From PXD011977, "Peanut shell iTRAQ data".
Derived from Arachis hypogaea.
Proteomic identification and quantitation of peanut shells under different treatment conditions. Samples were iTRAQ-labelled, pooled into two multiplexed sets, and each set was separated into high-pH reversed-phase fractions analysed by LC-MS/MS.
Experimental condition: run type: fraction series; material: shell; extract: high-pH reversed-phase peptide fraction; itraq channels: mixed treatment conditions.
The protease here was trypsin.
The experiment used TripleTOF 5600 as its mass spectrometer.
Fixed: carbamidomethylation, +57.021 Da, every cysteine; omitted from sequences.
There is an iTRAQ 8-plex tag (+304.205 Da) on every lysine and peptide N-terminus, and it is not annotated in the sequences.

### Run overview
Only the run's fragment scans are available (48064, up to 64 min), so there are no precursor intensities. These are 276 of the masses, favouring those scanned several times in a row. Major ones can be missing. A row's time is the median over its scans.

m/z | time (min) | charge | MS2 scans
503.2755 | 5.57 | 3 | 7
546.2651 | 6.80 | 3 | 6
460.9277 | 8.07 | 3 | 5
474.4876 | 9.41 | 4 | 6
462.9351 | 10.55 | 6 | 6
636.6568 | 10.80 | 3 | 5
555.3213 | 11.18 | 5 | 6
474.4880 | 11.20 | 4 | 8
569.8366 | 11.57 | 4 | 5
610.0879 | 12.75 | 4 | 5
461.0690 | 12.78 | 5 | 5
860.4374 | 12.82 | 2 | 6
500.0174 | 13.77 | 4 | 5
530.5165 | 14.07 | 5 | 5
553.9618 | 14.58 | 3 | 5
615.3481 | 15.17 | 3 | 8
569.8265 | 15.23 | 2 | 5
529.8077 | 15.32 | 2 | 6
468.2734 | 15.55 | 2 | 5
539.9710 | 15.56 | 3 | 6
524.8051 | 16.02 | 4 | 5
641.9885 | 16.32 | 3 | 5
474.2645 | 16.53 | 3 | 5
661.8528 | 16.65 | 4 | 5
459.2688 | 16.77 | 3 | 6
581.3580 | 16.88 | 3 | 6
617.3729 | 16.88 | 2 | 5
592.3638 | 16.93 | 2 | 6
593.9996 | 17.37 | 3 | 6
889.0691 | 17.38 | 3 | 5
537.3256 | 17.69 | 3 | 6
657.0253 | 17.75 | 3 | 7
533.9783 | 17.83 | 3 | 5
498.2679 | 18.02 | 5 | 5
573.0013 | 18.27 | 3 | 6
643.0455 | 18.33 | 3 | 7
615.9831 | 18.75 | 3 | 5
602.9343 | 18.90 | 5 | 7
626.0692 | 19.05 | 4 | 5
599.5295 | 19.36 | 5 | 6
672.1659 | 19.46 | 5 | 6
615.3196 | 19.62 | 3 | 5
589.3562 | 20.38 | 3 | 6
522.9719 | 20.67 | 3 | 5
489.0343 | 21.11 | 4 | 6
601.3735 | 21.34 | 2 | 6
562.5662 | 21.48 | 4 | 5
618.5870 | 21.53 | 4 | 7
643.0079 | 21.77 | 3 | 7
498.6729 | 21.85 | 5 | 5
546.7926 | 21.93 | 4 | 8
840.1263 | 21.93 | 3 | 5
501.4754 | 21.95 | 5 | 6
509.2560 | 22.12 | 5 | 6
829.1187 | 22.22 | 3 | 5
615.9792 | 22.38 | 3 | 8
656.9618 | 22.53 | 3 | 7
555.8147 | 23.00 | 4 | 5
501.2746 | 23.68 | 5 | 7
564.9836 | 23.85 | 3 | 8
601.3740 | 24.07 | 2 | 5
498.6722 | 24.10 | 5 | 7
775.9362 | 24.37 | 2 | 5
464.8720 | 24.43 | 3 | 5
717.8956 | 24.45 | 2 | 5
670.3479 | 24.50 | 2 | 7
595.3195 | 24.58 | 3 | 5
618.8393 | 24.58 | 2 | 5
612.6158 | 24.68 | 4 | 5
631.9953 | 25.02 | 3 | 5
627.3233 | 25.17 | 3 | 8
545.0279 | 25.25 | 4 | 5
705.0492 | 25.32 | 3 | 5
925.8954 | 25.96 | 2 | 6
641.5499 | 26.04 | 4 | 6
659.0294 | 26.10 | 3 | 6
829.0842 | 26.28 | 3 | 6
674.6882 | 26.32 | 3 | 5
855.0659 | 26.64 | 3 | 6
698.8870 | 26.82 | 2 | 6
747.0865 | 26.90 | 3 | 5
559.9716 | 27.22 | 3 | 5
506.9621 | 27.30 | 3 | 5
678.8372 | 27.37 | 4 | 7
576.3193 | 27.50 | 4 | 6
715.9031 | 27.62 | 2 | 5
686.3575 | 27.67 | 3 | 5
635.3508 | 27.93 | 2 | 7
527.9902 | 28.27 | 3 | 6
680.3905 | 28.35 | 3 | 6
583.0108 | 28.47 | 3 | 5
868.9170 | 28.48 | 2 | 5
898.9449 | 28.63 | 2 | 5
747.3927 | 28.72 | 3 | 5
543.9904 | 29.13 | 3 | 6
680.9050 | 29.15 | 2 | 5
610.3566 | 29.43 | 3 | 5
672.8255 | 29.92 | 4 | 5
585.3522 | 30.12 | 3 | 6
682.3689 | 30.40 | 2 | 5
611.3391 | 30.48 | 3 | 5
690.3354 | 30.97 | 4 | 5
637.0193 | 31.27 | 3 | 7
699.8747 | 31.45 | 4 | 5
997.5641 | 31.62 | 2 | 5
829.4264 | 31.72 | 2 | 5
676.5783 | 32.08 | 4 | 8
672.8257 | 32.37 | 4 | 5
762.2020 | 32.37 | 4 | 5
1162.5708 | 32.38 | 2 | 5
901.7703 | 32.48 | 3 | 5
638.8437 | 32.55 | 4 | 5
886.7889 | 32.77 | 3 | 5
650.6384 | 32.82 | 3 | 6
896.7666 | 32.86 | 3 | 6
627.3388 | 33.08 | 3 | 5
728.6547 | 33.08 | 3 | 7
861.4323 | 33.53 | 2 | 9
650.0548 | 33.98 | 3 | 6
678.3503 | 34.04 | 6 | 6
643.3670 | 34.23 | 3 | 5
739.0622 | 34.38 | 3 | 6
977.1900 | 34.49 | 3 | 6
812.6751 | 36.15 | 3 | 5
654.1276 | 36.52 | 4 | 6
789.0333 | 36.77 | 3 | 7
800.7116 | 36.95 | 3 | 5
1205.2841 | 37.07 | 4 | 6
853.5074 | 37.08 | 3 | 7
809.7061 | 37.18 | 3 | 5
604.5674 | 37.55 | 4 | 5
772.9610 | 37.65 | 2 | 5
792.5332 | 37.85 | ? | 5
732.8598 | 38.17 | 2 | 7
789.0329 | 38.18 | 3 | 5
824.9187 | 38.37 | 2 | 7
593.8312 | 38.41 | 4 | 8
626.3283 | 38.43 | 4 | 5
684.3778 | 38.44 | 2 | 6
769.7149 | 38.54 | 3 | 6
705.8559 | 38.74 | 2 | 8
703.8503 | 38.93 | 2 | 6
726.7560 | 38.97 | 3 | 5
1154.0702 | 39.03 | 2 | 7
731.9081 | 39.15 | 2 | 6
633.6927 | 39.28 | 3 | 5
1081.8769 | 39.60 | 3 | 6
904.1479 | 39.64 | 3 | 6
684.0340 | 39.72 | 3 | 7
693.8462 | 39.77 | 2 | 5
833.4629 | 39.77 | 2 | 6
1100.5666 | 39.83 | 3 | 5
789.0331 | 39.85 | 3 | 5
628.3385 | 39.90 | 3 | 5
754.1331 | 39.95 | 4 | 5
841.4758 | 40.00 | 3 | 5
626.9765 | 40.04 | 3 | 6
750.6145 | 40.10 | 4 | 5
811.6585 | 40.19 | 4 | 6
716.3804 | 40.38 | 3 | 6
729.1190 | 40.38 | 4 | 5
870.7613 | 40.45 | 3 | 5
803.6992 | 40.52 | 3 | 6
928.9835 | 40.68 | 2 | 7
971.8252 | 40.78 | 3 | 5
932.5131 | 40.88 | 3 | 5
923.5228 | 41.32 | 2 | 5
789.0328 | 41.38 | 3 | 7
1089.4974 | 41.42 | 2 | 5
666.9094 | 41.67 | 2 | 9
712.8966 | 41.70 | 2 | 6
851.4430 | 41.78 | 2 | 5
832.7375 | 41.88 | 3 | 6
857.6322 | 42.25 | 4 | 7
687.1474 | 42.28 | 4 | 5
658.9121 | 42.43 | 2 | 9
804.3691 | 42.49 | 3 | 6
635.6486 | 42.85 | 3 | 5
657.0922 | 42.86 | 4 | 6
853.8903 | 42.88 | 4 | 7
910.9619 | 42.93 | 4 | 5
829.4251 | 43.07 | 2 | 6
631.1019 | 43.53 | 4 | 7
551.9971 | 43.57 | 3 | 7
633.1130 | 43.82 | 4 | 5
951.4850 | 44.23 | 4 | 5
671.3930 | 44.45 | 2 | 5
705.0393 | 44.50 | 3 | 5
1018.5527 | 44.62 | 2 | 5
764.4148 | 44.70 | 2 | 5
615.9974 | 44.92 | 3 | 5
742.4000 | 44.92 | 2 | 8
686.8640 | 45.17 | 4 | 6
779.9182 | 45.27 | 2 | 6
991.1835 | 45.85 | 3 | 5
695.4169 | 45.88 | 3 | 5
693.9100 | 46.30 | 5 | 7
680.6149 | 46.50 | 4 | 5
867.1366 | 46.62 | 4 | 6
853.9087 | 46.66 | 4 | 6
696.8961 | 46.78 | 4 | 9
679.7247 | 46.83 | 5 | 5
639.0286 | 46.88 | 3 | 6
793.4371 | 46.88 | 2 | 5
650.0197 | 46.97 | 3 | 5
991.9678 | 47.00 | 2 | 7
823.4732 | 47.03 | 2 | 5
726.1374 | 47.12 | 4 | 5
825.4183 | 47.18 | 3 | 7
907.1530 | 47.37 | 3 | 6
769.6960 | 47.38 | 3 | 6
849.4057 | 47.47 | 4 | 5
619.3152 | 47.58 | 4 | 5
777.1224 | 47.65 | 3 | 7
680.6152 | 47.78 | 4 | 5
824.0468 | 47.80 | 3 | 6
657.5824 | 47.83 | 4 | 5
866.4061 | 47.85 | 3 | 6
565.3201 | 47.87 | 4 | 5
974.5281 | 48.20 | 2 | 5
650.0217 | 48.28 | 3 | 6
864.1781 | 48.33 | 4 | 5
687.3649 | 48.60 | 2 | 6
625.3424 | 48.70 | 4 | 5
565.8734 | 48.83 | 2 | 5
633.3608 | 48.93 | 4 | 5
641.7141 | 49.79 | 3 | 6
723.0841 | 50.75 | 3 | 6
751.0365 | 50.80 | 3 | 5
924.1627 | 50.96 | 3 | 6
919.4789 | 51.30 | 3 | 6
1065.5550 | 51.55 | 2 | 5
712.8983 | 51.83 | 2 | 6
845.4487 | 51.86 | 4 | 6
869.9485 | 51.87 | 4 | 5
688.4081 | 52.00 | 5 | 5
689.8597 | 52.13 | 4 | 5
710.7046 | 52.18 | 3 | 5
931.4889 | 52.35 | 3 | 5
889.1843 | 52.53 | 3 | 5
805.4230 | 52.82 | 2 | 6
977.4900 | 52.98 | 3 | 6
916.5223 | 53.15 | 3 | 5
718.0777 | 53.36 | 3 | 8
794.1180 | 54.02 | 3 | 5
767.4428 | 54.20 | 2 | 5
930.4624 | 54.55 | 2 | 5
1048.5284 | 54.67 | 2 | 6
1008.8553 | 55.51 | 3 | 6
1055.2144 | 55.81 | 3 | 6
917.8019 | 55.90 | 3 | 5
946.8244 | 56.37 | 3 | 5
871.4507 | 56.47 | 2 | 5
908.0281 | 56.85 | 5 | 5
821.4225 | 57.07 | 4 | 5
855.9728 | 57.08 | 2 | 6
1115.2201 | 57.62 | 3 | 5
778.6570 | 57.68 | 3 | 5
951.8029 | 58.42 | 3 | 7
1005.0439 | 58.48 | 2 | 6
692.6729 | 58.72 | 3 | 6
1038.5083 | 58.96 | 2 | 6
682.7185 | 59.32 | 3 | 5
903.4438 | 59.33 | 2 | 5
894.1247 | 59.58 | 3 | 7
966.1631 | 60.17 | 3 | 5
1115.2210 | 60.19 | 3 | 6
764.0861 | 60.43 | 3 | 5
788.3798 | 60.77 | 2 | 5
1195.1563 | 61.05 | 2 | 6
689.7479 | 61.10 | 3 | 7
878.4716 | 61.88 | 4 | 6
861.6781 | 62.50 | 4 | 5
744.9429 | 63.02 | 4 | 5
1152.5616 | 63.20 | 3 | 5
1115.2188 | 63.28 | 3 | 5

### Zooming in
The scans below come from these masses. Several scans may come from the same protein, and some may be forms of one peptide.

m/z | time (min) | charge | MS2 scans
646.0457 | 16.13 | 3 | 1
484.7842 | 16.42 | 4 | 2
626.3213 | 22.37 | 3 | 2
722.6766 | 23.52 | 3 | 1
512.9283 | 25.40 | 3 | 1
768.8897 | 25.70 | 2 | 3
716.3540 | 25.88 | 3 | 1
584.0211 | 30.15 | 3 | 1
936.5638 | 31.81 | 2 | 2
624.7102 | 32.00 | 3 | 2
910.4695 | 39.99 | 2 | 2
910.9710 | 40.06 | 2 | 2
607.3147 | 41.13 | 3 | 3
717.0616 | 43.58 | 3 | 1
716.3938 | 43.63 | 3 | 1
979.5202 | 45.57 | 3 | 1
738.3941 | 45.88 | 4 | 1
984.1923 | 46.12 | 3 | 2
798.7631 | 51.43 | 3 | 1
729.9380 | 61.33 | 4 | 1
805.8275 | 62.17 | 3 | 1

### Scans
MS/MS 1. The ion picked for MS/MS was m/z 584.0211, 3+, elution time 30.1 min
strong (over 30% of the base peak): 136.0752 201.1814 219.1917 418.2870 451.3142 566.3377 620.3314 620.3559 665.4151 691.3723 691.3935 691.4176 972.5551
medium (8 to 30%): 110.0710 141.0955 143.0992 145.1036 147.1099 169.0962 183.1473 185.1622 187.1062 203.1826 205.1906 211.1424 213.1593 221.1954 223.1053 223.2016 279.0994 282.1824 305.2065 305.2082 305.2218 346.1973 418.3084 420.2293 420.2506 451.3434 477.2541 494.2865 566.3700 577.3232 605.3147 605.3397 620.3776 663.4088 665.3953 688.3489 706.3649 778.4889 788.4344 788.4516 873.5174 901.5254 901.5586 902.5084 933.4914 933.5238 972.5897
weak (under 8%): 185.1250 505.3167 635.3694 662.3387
Putative peptide: LSDAPLAIVDK
Match confidence: very high
Source protein: ribose-phosphate diphosphokinase (Ahy_A02g009996, A0A445EIR7)
Peaks accounted for:
282.1824 internal-APL
451.3142 y1
566.3377 y2
620.3559 b3
665.4151 y3
691.3935 b4
778.4889 y4
788.4516 b5
901.5254 b6
972.5551 b7

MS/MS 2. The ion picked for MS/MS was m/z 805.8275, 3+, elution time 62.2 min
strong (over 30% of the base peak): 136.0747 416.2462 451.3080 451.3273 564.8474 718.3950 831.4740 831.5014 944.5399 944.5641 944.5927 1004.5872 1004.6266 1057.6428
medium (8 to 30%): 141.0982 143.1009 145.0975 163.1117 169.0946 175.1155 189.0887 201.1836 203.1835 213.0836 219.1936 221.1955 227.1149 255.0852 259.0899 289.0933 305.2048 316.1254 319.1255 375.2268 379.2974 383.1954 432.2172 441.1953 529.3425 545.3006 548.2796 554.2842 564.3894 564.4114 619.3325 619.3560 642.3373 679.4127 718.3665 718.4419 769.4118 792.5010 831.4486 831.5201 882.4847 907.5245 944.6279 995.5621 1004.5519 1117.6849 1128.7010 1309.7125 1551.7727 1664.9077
Putative peptide: GADAVLLIAAVLPDLDIK
Match confidence: very high
Source protein: indole-3-glycerol-phosphate synthase (Ahy_B02g061400, A0A445AKZ4)
Peaks accounted for:
441.1953 internal-PDLD
451.3080 y1
564.4114 y2
619.3325 b4
679.4127 y3
718.3950 b5
792.5010 y4
831.5014 b6
907.5245 y5
944.5641 b7
1004.5872 y6
1057.6428 b8
1117.6849 y7
1128.7010 b9

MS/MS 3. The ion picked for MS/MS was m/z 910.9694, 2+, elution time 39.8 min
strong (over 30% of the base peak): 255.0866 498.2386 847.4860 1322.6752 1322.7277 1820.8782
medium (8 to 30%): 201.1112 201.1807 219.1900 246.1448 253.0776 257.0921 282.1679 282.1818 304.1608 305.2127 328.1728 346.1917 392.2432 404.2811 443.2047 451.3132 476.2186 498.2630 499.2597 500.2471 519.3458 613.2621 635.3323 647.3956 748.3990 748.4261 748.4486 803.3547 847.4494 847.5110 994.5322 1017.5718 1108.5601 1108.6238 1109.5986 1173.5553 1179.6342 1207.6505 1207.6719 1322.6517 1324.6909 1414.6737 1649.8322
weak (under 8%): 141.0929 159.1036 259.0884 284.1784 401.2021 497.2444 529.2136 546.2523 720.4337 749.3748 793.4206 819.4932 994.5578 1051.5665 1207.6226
Putative peptide: TLQAALDWACGPGR with an M+1 precursor
Match confidence: low
Source protein: glucan endo-1,3-beta-D-glucosidase (Ahy_A01g000785, A0A445ELB3), if the peptide is right
Peaks accounted for:
305.2127 tag ion
519.3458 b2
529.2136 y5-NH3
546.2523 y5
647.3956 b3
803.3547 y7
1017.5718 b7
1173.5553 y11
1414.6737 y13

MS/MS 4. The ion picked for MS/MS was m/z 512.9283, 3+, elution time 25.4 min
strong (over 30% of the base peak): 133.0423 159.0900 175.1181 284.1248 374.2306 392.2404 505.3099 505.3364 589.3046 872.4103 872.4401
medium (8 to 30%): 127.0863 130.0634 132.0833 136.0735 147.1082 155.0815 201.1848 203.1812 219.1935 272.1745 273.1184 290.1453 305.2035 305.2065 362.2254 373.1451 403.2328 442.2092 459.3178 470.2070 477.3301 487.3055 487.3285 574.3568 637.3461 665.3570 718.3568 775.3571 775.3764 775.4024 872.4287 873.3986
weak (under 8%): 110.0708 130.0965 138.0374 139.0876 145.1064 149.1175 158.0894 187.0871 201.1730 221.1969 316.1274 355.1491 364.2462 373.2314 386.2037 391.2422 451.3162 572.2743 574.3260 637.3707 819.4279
Putative peptide: SLCPGEWIDR
Match confidence: very high
Source protein: Cytochrome c oxidase subunit 6b-1 (Ahy_B07g086174, A0A444Y9E9)
Peaks accounted for:
133.0423 immonium C(cam)
158.0894 y1-NH3
159.0900 immonium W
175.1181 y1
273.1184 y2-NH3
284.1248 internal-PGE
290.1453 y2
364.2462 a1
386.2037 y3-NH3
392.2404 b1
403.2328 y3
477.3301 a2
505.3364 b2
572.2743 y4-NH3
589.3046 y4
637.3707 a3
665.3570 b3
718.3568 y5
775.3764 y6
819.4279 b5
872.4287 y7

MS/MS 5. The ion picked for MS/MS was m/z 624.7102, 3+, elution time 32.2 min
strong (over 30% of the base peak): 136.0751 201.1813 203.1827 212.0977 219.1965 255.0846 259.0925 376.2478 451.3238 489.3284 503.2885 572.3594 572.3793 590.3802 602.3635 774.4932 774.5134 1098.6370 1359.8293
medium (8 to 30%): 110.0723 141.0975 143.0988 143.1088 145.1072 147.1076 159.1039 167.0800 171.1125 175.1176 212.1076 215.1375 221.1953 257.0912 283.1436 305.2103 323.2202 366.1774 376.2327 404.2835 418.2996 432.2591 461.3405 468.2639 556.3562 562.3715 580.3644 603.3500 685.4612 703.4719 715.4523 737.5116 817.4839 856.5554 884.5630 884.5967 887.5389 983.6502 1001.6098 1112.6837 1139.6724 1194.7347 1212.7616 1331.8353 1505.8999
Putative peptide: AITLAPNATIVAVASR
Match confidence: very high
Source protein: a variant or close relative of Uncharacterized protein (Ahy_A05g021779, A0A445CYG4)
Peaks accounted for:
175.1176 y1
305.2103 tag ion
376.2478 b1
432.2591 y4
461.3405 a2
489.3284 b2
503.2885 y5
572.3793 b3-H2O
590.3802 b3
602.3635 y6
685.4612 b4-H2O
703.4719 b4
715.4523 y7
774.4932 b5
887.5389 y9
1098.6370 y11
1139.6724 b9-H2O

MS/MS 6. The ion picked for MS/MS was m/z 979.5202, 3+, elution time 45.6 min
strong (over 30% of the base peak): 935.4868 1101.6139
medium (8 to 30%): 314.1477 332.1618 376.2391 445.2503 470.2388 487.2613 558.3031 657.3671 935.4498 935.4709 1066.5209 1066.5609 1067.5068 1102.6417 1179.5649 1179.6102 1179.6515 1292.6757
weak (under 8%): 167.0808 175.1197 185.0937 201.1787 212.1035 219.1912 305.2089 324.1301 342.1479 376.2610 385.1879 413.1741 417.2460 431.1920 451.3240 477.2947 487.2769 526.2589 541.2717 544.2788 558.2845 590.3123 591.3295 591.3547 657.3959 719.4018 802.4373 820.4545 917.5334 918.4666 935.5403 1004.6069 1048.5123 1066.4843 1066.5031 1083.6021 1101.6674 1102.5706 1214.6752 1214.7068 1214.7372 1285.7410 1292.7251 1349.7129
Putative peptide: ATNQTDMLIGGSGTAIPSFLVAPNTR
Match confidence: very high
Source protein: a variant or close relative of ribose-phosphate diphosphokinase (Ahy_A02g009996, A0A445EIR7)
Peaks accounted for:
167.0808 internal-PS-H2O
175.1197 y1
185.0937 internal-PS
212.1035 internal-PN
332.1618 internal-PSF
470.2388 y4-NH3
477.2947 b2
487.2613 y4
541.2717 y5-NH3
558.3031 y5
591.3295 b3
657.3671 y6
719.4018 b4
802.4373 b5-H2O
820.4545 b5
917.5334 y8
935.4709 b6
1048.5123 b7-H2O
1066.5209 b7
1083.6021 y10-H2O
1101.6139 y10
1179.6102 b8
1214.6752 y11
1285.7410 y12
1292.6757 b9
1349.7129 b10

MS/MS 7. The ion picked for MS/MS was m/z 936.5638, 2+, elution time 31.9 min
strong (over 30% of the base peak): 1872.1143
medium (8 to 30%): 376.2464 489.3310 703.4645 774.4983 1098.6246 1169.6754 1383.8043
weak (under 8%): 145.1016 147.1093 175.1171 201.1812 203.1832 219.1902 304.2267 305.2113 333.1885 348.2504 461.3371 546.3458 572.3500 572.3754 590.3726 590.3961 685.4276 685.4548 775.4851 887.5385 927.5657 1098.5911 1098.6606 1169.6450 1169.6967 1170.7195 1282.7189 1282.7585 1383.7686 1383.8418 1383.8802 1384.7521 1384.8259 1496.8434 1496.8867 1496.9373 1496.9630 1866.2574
Same neutral mass as scan 5, in a different charge state and at about the same time. The peaks in common include that scan's b1, b2, b3, b4, b5, y1, y9 and y11.
Putative peptide: AITLAPNATIVAVASR
Match confidence: very high
Source protein: a variant or close relative of Uncharacterized protein (Ahy_A05g021779, A0A445CYG4)
Peaks accounted for:
175.1171 y1
305.2113 tag ion
333.1885 y3
348.2504 a1
376.2464 b1
461.3371 a2
489.3310 b2
572.3754 b3-H2O
590.3726 b3
685.4548 b4-H2O
703.4645 b4
774.4983 b5
887.5385 y9
927.5657 precursor-H2O²⁺
1098.6246 y11
1169.6754 y12
1282.7585 y13
1383.8043 y14
1496.8867 y15
1872.1143 precursor

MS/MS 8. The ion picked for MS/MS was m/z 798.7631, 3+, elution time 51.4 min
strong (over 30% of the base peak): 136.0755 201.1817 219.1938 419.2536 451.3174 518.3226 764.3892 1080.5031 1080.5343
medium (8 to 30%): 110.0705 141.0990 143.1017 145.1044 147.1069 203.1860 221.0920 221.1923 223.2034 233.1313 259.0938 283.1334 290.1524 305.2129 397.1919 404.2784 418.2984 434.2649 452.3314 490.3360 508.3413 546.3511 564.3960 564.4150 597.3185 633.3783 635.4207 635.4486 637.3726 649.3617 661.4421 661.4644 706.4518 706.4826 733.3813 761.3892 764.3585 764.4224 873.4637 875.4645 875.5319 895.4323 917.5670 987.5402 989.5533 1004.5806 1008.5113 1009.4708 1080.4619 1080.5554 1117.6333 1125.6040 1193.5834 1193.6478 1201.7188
Putative peptide: NVMDMNAIYGGFAAALK
Match confidence: very high
Source protein: Methyltransferase (Ahy_A10g048378, A0A445B4Z9)
Peaks accounted for:
136.0755 immonium Y
305.2129 tag ion
419.2536 b1
451.3174 y1
490.3360 a2
518.3226 b2
564.3960 y2
635.4486 y3
649.3617 b3
706.4826 y4
764.3892 b4
873.4637 y14²⁺
895.4323 b5
1009.4708 b6
1080.5031 b7
1193.5834 b8

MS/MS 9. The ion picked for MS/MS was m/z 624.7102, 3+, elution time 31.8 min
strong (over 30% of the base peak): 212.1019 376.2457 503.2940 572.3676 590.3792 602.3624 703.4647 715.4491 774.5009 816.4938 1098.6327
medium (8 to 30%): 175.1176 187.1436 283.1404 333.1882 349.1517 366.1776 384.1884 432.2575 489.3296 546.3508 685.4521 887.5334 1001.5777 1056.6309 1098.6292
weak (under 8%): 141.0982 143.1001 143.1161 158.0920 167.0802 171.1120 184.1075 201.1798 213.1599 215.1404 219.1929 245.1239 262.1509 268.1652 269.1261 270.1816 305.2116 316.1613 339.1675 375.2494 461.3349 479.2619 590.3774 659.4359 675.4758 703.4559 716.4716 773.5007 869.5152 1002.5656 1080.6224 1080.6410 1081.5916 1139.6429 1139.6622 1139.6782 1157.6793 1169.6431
The same precursor as scan 5 and at about the same time. Shared peaks include that scan's b5, y1, y4, y5, y6, y7, y9 and y11.
Putative peptide: AITLAPNATIVAVASR
Match confidence: very high
Source protein: a variant or close relative of Uncharacterized protein (Ahy_A05g021779, A0A445CYG4)
Peaks accounted for:
143.1161 internal-VA-CO
158.0920 y1-NH3
171.1120 internal-VA
175.1176 y1
184.1075 internal-PN-CO
187.1436 internal-IT-CO
212.1019 internal-PN
213.1599 internal-IV
215.1404 internal-IT
245.1239 y2-NH3
262.1509 y2
270.1816 internal-VAV
283.1404 internal-APN
305.2116 tag ion
316.1613 y3-NH3
333.1882 y3
376.2457 b1
384.1884 internal-PNAT
432.2575 y4
461.3349 a2
489.3296 b2
503.2940 y5
572.3676 b3-H2O
590.3792 b3
602.3624 y6
685.4521 b4-H2O
703.4647 b4
715.4491 y7
774.5009 b5
816.4938 y8
869.5152 y9-H2O
887.5334 y9
1001.5777 y10
1056.6309 b8
1080.6224 y11-H2O
1081.5916 y11-NH3
1098.6292 y11
1139.6782 b9-H2O
1157.6793 b9
1169.6431 y12

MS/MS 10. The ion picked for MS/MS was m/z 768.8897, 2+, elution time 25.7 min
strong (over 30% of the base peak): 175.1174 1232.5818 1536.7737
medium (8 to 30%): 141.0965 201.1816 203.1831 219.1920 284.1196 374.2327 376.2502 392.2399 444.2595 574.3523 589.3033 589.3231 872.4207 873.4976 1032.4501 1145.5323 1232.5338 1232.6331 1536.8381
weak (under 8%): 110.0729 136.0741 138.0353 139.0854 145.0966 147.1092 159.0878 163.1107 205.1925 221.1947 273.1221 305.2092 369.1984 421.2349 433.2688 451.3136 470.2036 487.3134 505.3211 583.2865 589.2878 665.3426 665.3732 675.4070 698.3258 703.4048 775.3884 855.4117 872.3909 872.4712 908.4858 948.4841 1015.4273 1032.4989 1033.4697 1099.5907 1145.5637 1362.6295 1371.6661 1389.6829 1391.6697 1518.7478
The same neutral mass as scan 4, in a different charge state and at about the same time. The peaks in common include that scan's b1, b3, y1, y4 and y7.
Putative peptide: SLCPGEWIDR
Match confidence: very high
Source protein: Cytochrome c oxidase subunit 6b-1 (Ahy_B07g086174, A0A444Y9E9)
Peaks accounted for:
159.0878 immonium W
175.1174 y1
273.1221 y2-NH3
284.1196 internal-PGE
305.2092 tag ion
392.2399 b1
470.2036 internal-PGEW
487.3134 b2-H2O
505.3211 b2
583.2865 internal-PGEWI
589.3033 y4
665.3426 b3
872.4207 y7
948.4841 b6
1015.4273 y8-NH3
1032.4501 y8
1145.5323 y9
1536.7737 precursor

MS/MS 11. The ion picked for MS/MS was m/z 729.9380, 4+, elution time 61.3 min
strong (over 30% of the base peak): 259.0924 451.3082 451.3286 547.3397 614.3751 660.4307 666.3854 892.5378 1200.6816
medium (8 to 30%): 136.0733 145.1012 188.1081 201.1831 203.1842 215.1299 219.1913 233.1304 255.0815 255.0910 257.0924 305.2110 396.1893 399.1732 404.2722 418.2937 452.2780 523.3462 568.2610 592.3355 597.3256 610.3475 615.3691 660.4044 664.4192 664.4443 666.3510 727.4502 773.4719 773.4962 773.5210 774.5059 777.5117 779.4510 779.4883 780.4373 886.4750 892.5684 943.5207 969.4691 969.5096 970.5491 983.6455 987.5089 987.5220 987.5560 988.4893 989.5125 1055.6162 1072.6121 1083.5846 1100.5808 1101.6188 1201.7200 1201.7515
Putative peptide: LELLPLTDGIITLDSLQINVK
Match confidence: high
Source protein: Protein NRT1/ PTR FAMILY 4.6 (Ahy_B03g062621, A0A444ZV86)
Peaks accounted for:
305.2110 tag ion
418.2937 b1
547.3397 b2
660.4307 b3
664.4192 y3
773.4962 b4
777.5117 y4
983.6455 b6
1072.6121 y17²⁺

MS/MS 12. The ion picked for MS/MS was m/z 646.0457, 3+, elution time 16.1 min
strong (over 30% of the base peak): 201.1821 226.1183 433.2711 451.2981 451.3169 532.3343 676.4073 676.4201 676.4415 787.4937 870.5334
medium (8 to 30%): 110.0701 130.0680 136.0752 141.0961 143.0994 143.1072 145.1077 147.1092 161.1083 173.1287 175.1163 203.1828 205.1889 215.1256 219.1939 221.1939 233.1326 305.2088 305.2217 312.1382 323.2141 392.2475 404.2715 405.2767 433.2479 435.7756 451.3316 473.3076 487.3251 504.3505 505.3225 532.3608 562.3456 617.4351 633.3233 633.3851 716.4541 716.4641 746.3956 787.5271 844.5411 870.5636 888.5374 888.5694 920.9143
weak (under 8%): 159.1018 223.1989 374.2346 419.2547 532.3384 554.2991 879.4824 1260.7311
Putative peptide: QVIAATVASDPQK
Match confidence: very high
Source protein: Ubiquitin thioesterase OTU (Ahy_A09g045041, A0A445BLE0)
Peaks accounted for:
405.2767 a1
433.2711 b1
451.3169 y1
504.3505 a2
532.3384 b2
562.3456 y2-NH3
617.4351 a3
676.4201 y3
716.4641 b4
787.4937 b5
870.5334 b6-H2O
888.5374 b6
1260.7311 b10

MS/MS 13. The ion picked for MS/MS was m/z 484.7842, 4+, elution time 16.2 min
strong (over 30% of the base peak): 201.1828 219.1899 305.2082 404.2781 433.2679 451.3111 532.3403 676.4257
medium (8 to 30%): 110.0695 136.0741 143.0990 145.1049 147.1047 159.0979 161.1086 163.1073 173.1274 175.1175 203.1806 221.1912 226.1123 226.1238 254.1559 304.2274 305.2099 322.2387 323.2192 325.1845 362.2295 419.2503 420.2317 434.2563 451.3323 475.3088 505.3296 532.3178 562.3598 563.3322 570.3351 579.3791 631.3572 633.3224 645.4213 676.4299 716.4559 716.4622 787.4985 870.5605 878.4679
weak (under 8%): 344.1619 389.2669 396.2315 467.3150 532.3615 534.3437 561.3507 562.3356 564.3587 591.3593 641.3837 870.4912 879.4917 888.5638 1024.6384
Same neutral mass as scan 12, in a different charge state and at about the same time. The peaks in common include that scan's b1, b2, b4, b5 and y3.
Putative peptide: QVIAATVASDPQK
Match confidence: very high
Source protein: Ubiquitin thioesterase OTU (Ahy_A09g045041, A0A445BLE0)
Peaks accounted for:
396.2315 y4²⁺
433.2679 b1
532.3403 b2
579.3791 y2
645.4213 b3
676.4299 y3
716.4622 b4
787.4985 b5

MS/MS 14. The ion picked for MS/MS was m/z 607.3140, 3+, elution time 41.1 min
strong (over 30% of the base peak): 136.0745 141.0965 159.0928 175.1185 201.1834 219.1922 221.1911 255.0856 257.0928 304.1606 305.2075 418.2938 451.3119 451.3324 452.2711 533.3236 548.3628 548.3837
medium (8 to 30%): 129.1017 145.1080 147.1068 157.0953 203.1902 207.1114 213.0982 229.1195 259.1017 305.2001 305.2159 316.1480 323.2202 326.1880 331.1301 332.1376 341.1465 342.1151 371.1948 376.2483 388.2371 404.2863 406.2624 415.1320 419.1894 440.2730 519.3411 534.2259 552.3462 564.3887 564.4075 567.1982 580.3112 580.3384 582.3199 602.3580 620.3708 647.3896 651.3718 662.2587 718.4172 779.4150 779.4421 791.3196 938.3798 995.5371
Putative peptide: TLQAALDWACGPGR
Match confidence: low
Source protein: glucan endo-1,3-beta-D-glucosidase (Ahy_A01g000785, A0A445ELB3), if the peptide is right
Peaks accounted for:
159.0928 immonium W
175.1185 y1
406.2624 b1
519.3411 b2

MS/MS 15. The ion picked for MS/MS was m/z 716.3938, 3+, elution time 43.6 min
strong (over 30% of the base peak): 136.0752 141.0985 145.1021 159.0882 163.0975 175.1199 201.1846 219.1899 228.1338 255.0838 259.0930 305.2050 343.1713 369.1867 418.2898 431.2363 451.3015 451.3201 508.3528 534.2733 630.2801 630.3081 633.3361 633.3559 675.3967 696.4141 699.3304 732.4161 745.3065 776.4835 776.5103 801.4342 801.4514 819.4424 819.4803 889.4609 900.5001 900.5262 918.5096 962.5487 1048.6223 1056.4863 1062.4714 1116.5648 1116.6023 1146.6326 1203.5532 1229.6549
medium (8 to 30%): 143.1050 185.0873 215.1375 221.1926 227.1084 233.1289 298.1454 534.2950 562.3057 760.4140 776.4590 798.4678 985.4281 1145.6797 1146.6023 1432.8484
Putative peptide: GDGVVSVINIESEIAANR
Match confidence: high
Source protein: Cellulose synthase (Ahy_B03g061690, A0A444ZRH8)
Peaks accounted for:
175.1199 y1
343.1713 y3-NH3
431.2363 y4
534.2733 b3
633.3559 b4
732.4161 b5
801.4342 b6-H2O
819.4424 b6
900.5001 b7-H2O
918.5096 b7
1116.5648 y10
1229.6549 y11

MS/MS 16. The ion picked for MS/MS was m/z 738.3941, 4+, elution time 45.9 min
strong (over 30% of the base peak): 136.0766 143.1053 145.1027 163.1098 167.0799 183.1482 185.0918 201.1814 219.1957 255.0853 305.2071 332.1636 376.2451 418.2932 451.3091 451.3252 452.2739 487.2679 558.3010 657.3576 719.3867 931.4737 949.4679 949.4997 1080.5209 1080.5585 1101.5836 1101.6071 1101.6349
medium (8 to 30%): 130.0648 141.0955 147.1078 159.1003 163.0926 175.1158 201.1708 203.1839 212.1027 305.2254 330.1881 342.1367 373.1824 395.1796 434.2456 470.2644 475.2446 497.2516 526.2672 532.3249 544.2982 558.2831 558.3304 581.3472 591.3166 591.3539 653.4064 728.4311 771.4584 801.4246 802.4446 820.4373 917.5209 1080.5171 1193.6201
Putative peptide: ATNQTEMLIGGSGTAIPSFLVAPNTR
Match confidence: high
Source protein: ribose-phosphate diphosphokinase (Ahy_A02g009996, A0A445EIR7)
Peaks accounted for:
175.1158 y1
373.1824 y3-NH3
376.2451 b1
487.2679 y4
558.3010 y5
657.3576 y6
719.3867 b4
802.4446 b5-H2O
820.4373 b5
917.5209 y8
931.4737 b6-H2O
949.4997 b6
1080.5209 b7
1101.6071 y10
1193.6201 b8

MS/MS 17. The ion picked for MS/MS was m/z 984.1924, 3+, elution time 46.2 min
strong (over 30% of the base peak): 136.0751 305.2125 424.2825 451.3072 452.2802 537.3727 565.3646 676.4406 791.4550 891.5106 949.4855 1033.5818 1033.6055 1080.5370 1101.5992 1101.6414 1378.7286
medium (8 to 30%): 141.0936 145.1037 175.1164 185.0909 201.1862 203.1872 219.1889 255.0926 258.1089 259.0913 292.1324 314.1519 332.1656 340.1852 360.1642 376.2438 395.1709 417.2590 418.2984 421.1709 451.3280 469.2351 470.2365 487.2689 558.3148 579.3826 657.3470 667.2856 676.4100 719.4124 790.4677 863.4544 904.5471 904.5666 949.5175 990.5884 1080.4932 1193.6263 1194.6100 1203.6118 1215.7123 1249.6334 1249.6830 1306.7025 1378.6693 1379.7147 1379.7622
The same neutral mass as scan 16, in a different charge state and at about the same time. Shared peaks include that scan's b1, b6, b7, b8, y1, y4 and y10.
Putative peptide: ATNQTEMLIGGSGTAIPSFLVAPNTR
Match confidence: high
Source protein: ribose-phosphate diphosphokinase (Ahy_A02g009996, A0A445EIR7)
Peaks accounted for:
175.1164 y1
305.2125 tag ion
376.2438 b1
470.2365 y4-NH3
487.2689 y4
719.4124 b4
949.4855 b6
1080.5370 b7
1101.5992 y10
1193.6263 b8
1306.7025 b9

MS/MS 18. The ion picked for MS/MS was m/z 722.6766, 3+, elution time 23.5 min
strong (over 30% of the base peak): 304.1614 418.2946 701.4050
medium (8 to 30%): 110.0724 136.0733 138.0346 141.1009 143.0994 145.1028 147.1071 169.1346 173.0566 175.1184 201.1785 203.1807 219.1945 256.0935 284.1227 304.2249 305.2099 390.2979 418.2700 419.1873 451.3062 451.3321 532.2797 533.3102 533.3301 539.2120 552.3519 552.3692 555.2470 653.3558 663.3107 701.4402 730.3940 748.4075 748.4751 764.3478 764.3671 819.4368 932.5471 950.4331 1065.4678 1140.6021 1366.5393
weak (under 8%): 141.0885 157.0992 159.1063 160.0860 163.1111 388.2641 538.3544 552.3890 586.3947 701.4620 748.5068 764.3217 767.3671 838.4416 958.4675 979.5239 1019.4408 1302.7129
Putative peptide: LPADVGDEN(deam)GETMIDER
Match confidence: very high
Source protein: a variant or close relative of Macro domain-containing protein (Ahy_B03g062507, A0A444ZUE9)
Peaks accounted for:
173.0566 internal-GD
175.1184 y1
284.1227 internal-PAD
304.1614 y2
305.2099 tag ion
390.2979 a1
418.2946 b1
419.1873 y3
532.2797 y4
586.3947 b3
663.3107 y5
701.4050 b4
764.3671 y6
950.4331 y8
1065.4678 y9
1366.5393 y12

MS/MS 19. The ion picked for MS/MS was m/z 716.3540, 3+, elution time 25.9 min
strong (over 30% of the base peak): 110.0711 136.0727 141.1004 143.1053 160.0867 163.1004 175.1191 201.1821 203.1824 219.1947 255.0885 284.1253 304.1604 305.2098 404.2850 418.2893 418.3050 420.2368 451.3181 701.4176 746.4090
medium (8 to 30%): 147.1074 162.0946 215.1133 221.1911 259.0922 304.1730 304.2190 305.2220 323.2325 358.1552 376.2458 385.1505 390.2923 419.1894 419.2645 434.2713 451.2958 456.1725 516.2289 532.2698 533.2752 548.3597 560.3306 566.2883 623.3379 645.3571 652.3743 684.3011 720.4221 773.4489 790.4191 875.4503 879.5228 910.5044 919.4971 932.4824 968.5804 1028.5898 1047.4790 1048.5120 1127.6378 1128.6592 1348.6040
Putative peptide: LPADVGDENGETIIDER
Match confidence: high
Source protein: Macro domain-containing protein (Ahy_B03g062507, A0A444ZUE9)
Peaks accounted for:
175.1191 y1
284.1253 internal-PAD
304.1604 y2
418.2893 b1
419.1894 y3
532.2698 y4
645.3571 y5
701.4176 b4
746.4090 y6
875.4503 y7
932.4824 y8

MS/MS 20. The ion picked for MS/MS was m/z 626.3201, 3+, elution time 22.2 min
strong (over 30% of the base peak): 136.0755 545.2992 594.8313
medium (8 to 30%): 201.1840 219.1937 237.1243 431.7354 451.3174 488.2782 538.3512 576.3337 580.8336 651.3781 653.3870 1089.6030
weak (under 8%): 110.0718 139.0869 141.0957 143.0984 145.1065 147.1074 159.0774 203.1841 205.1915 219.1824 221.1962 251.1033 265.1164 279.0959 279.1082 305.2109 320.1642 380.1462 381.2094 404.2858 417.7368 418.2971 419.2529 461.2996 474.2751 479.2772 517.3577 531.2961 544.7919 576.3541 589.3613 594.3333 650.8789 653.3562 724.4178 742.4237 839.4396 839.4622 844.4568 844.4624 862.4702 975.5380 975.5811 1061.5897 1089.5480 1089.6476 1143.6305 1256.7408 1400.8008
Putative peptide: none found

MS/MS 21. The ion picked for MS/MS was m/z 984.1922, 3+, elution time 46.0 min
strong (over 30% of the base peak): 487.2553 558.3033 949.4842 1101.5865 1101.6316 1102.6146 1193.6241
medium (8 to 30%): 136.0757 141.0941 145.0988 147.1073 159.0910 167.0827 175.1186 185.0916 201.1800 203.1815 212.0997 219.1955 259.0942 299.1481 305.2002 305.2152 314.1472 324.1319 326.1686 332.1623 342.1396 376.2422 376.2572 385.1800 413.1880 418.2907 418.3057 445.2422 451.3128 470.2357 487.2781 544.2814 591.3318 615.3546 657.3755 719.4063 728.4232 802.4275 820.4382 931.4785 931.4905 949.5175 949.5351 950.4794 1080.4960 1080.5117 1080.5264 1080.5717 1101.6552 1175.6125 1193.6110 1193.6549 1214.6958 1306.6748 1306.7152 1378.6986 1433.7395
Same precursor as scan 17 and at about the same time. Recurring here: scan 17's b4, b6, b7, b8, b9, y1 and y10.
Putative peptide: ATNQTEMLIGGSGTAIPSFLVAPNTR
Match confidence: very high
Source protein: ribose-phosphate diphosphokinase (Ahy_A02g009996, A0A445EIR7)
Peaks accounted for:
175.1186 y1
314.1472 internal-PSF-H2O
332.1623 internal-PSF
376.2572 b1
445.2422 internal-IPSF
470.2357 y4-NH3
487.2553 y4
558.3033 y5
591.3318 b3
657.3755 y6
719.4063 b4
802.4275 b5-H2O
820.4382 b5
931.4785 b6-H2O
949.4842 b6
950.4794 b6 iso1
1080.5264 b7
1101.5865 y10
1175.6125 b8-H2O
1193.6110 b8
1214.6958 y11
1306.7152 b9

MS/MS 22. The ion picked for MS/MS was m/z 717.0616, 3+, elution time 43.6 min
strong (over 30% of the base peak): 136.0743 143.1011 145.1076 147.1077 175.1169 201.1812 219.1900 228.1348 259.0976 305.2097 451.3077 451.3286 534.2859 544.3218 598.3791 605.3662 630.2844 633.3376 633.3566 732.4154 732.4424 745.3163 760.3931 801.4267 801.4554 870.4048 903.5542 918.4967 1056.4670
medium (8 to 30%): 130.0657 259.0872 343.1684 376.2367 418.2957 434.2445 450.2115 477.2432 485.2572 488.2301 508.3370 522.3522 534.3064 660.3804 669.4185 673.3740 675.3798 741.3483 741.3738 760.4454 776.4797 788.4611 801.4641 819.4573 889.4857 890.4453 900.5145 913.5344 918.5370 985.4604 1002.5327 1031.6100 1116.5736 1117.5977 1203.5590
Putative peptide: GDGVVSVINIESEIAANR with an M+2 precursor
Match confidence: very high
Source protein: Cellulose synthase (Ahy_B03g061690, A0A444ZRH8)
Peaks accounted for:
175.1169 y1
343.1684 y3-NH3
534.2859 b3
544.3218 y5
633.3566 b4
673.3740 y6
732.4154 b5
760.3931 y7
801.4267 b6-H2O
819.4573 b6
900.5145 b7-H2O
918.5370 b7
1002.5327 y9
1031.6100 b8
1116.5736 y10

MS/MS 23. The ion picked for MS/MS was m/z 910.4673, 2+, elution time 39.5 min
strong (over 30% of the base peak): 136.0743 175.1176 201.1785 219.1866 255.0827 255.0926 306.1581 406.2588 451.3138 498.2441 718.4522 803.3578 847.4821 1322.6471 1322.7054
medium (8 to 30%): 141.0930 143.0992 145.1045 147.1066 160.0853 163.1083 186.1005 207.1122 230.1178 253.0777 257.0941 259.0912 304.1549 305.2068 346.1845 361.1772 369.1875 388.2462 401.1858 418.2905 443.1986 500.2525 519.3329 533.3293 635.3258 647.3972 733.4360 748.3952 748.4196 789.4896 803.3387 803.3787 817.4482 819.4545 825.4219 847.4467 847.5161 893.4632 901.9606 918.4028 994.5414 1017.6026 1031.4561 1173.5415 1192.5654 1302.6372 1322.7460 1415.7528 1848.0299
Putative peptide: TLQAALDWACGPGR
Match confidence: very high
Source protein: glucan endo-1,3-beta-D-glucosidase (Ahy_A01g000785, A0A445ELB3)
Peaks accounted for:
175.1176 y1
369.1875 y4-NH3
406.2588 b1
647.3972 b3
718.4522 b4
789.4896 b5
803.3578 y7
901.9606 precursor-NH3²⁺
918.4028 y8
1017.6026 b7
1031.4561 y9
1173.5415 y11

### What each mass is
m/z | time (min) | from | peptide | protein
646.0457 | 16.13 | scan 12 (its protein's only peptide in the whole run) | QVIAATVASDPQK | Ubiquitin thioesterase OTU (A0A445BLE0) (rests on one peptide)
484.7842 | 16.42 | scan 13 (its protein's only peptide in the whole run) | QVIAATVASDPQK | Ubiquitin thioesterase OTU (A0A445BLE0) (rests on one peptide)
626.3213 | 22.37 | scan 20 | not assigned | -
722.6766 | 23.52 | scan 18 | LPADVGDEN(deam)GETMIDER | a variant or close relative of Macro domain-containing protein (A0A444ZUE9)
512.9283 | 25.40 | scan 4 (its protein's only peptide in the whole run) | SLCPGEWIDR | Cytochrome c oxidase subunit 6b-1 (A0A444Y9E9) (rests on one peptide)
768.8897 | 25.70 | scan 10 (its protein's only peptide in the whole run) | SLCPGEWIDR | Cytochrome c oxidase subunit 6b-1 (A0A444Y9E9) (rests on one peptide)
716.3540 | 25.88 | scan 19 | LPADVGDENGETIIDER | Macro domain-containing protein (A0A444ZUE9)
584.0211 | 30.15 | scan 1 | LSDAPLAIVDK | ribose-phosphate diphosphokinase (A0A445EIR7)
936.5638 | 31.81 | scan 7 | AITLAPNATIVAVASR | a variant or close relative of Uncharacterized protein (A0A445CYG4)
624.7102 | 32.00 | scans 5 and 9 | AITLAPNATIVAVASR | a variant or close relative of Uncharacterized protein (A0A445CYG4)
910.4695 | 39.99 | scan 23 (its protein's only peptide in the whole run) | TLQAALDWACGPGR | glucan endo-1,3-beta-D-glucosidase (A0A445ELB3) (rests on one peptide)
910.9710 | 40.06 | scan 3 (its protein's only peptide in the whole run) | TLQAALDWACGPGR with an M+1 precursor (only a guess) | glucan endo-1,3-beta-D-glucosidase (A0A445ELB3), if the peptide is right (rests on one peptide)
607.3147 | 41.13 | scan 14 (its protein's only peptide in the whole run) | TLQAALDWACGPGR (only a guess) | glucan endo-1,3-beta-D-glucosidase (A0A445ELB3), if the peptide is right (rests on one peptide)
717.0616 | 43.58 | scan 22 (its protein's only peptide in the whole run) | GDGVVSVINIESEIAANR with an M+2 precursor | Cellulose synthase (A0A444ZRH8) (rests on one peptide)
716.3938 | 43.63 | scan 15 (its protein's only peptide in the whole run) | GDGVVSVINIESEIAANR | Cellulose synthase (A0A444ZRH8) (rests on one peptide)
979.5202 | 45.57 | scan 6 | ATNQTDMLIGGSGTAIPSFLVAPNTR | a variant or close relative of ribose-phosphate diphosphokinase (A0A445EIR7)
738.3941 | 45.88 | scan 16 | ATNQTEMLIGGSGTAIPSFLVAPNTR | ribose-phosphate diphosphokinase (A0A445EIR7)
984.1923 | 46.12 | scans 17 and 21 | ATNQTEMLIGGSGTAIPSFLVAPNTR | ribose-phosphate diphosphokinase (A0A445EIR7)
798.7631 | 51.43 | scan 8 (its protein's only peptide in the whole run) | NVMDMNAIYGGFAAALK | Methyltransferase (A0A445B4Z9) (rests on one peptide)
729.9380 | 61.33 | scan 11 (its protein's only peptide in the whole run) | LELLPLTDGIITLDSLQINVK | Protein NRT1/ PTR FAMILY 4.6 (A0A444ZV86) (rests on one peptide)
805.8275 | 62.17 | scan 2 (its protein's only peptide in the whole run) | GADAVLLIAAVLPDLDIK | indole-3-glycerol-phosphate synthase (A0A445AKZ4) (rests on one peptide)

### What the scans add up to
- Scans 1, 6, 16, 17 and 21: 3 peptides of ribose-phosphate diphosphokinase (Ahy_A02g009996, A0A445EIR7) or of its close relatives.
- Scans 18 and 19: 2 peptides of Macro domain-containing protein (Ahy_B03g062507, A0A444ZUE9) or of its close relatives.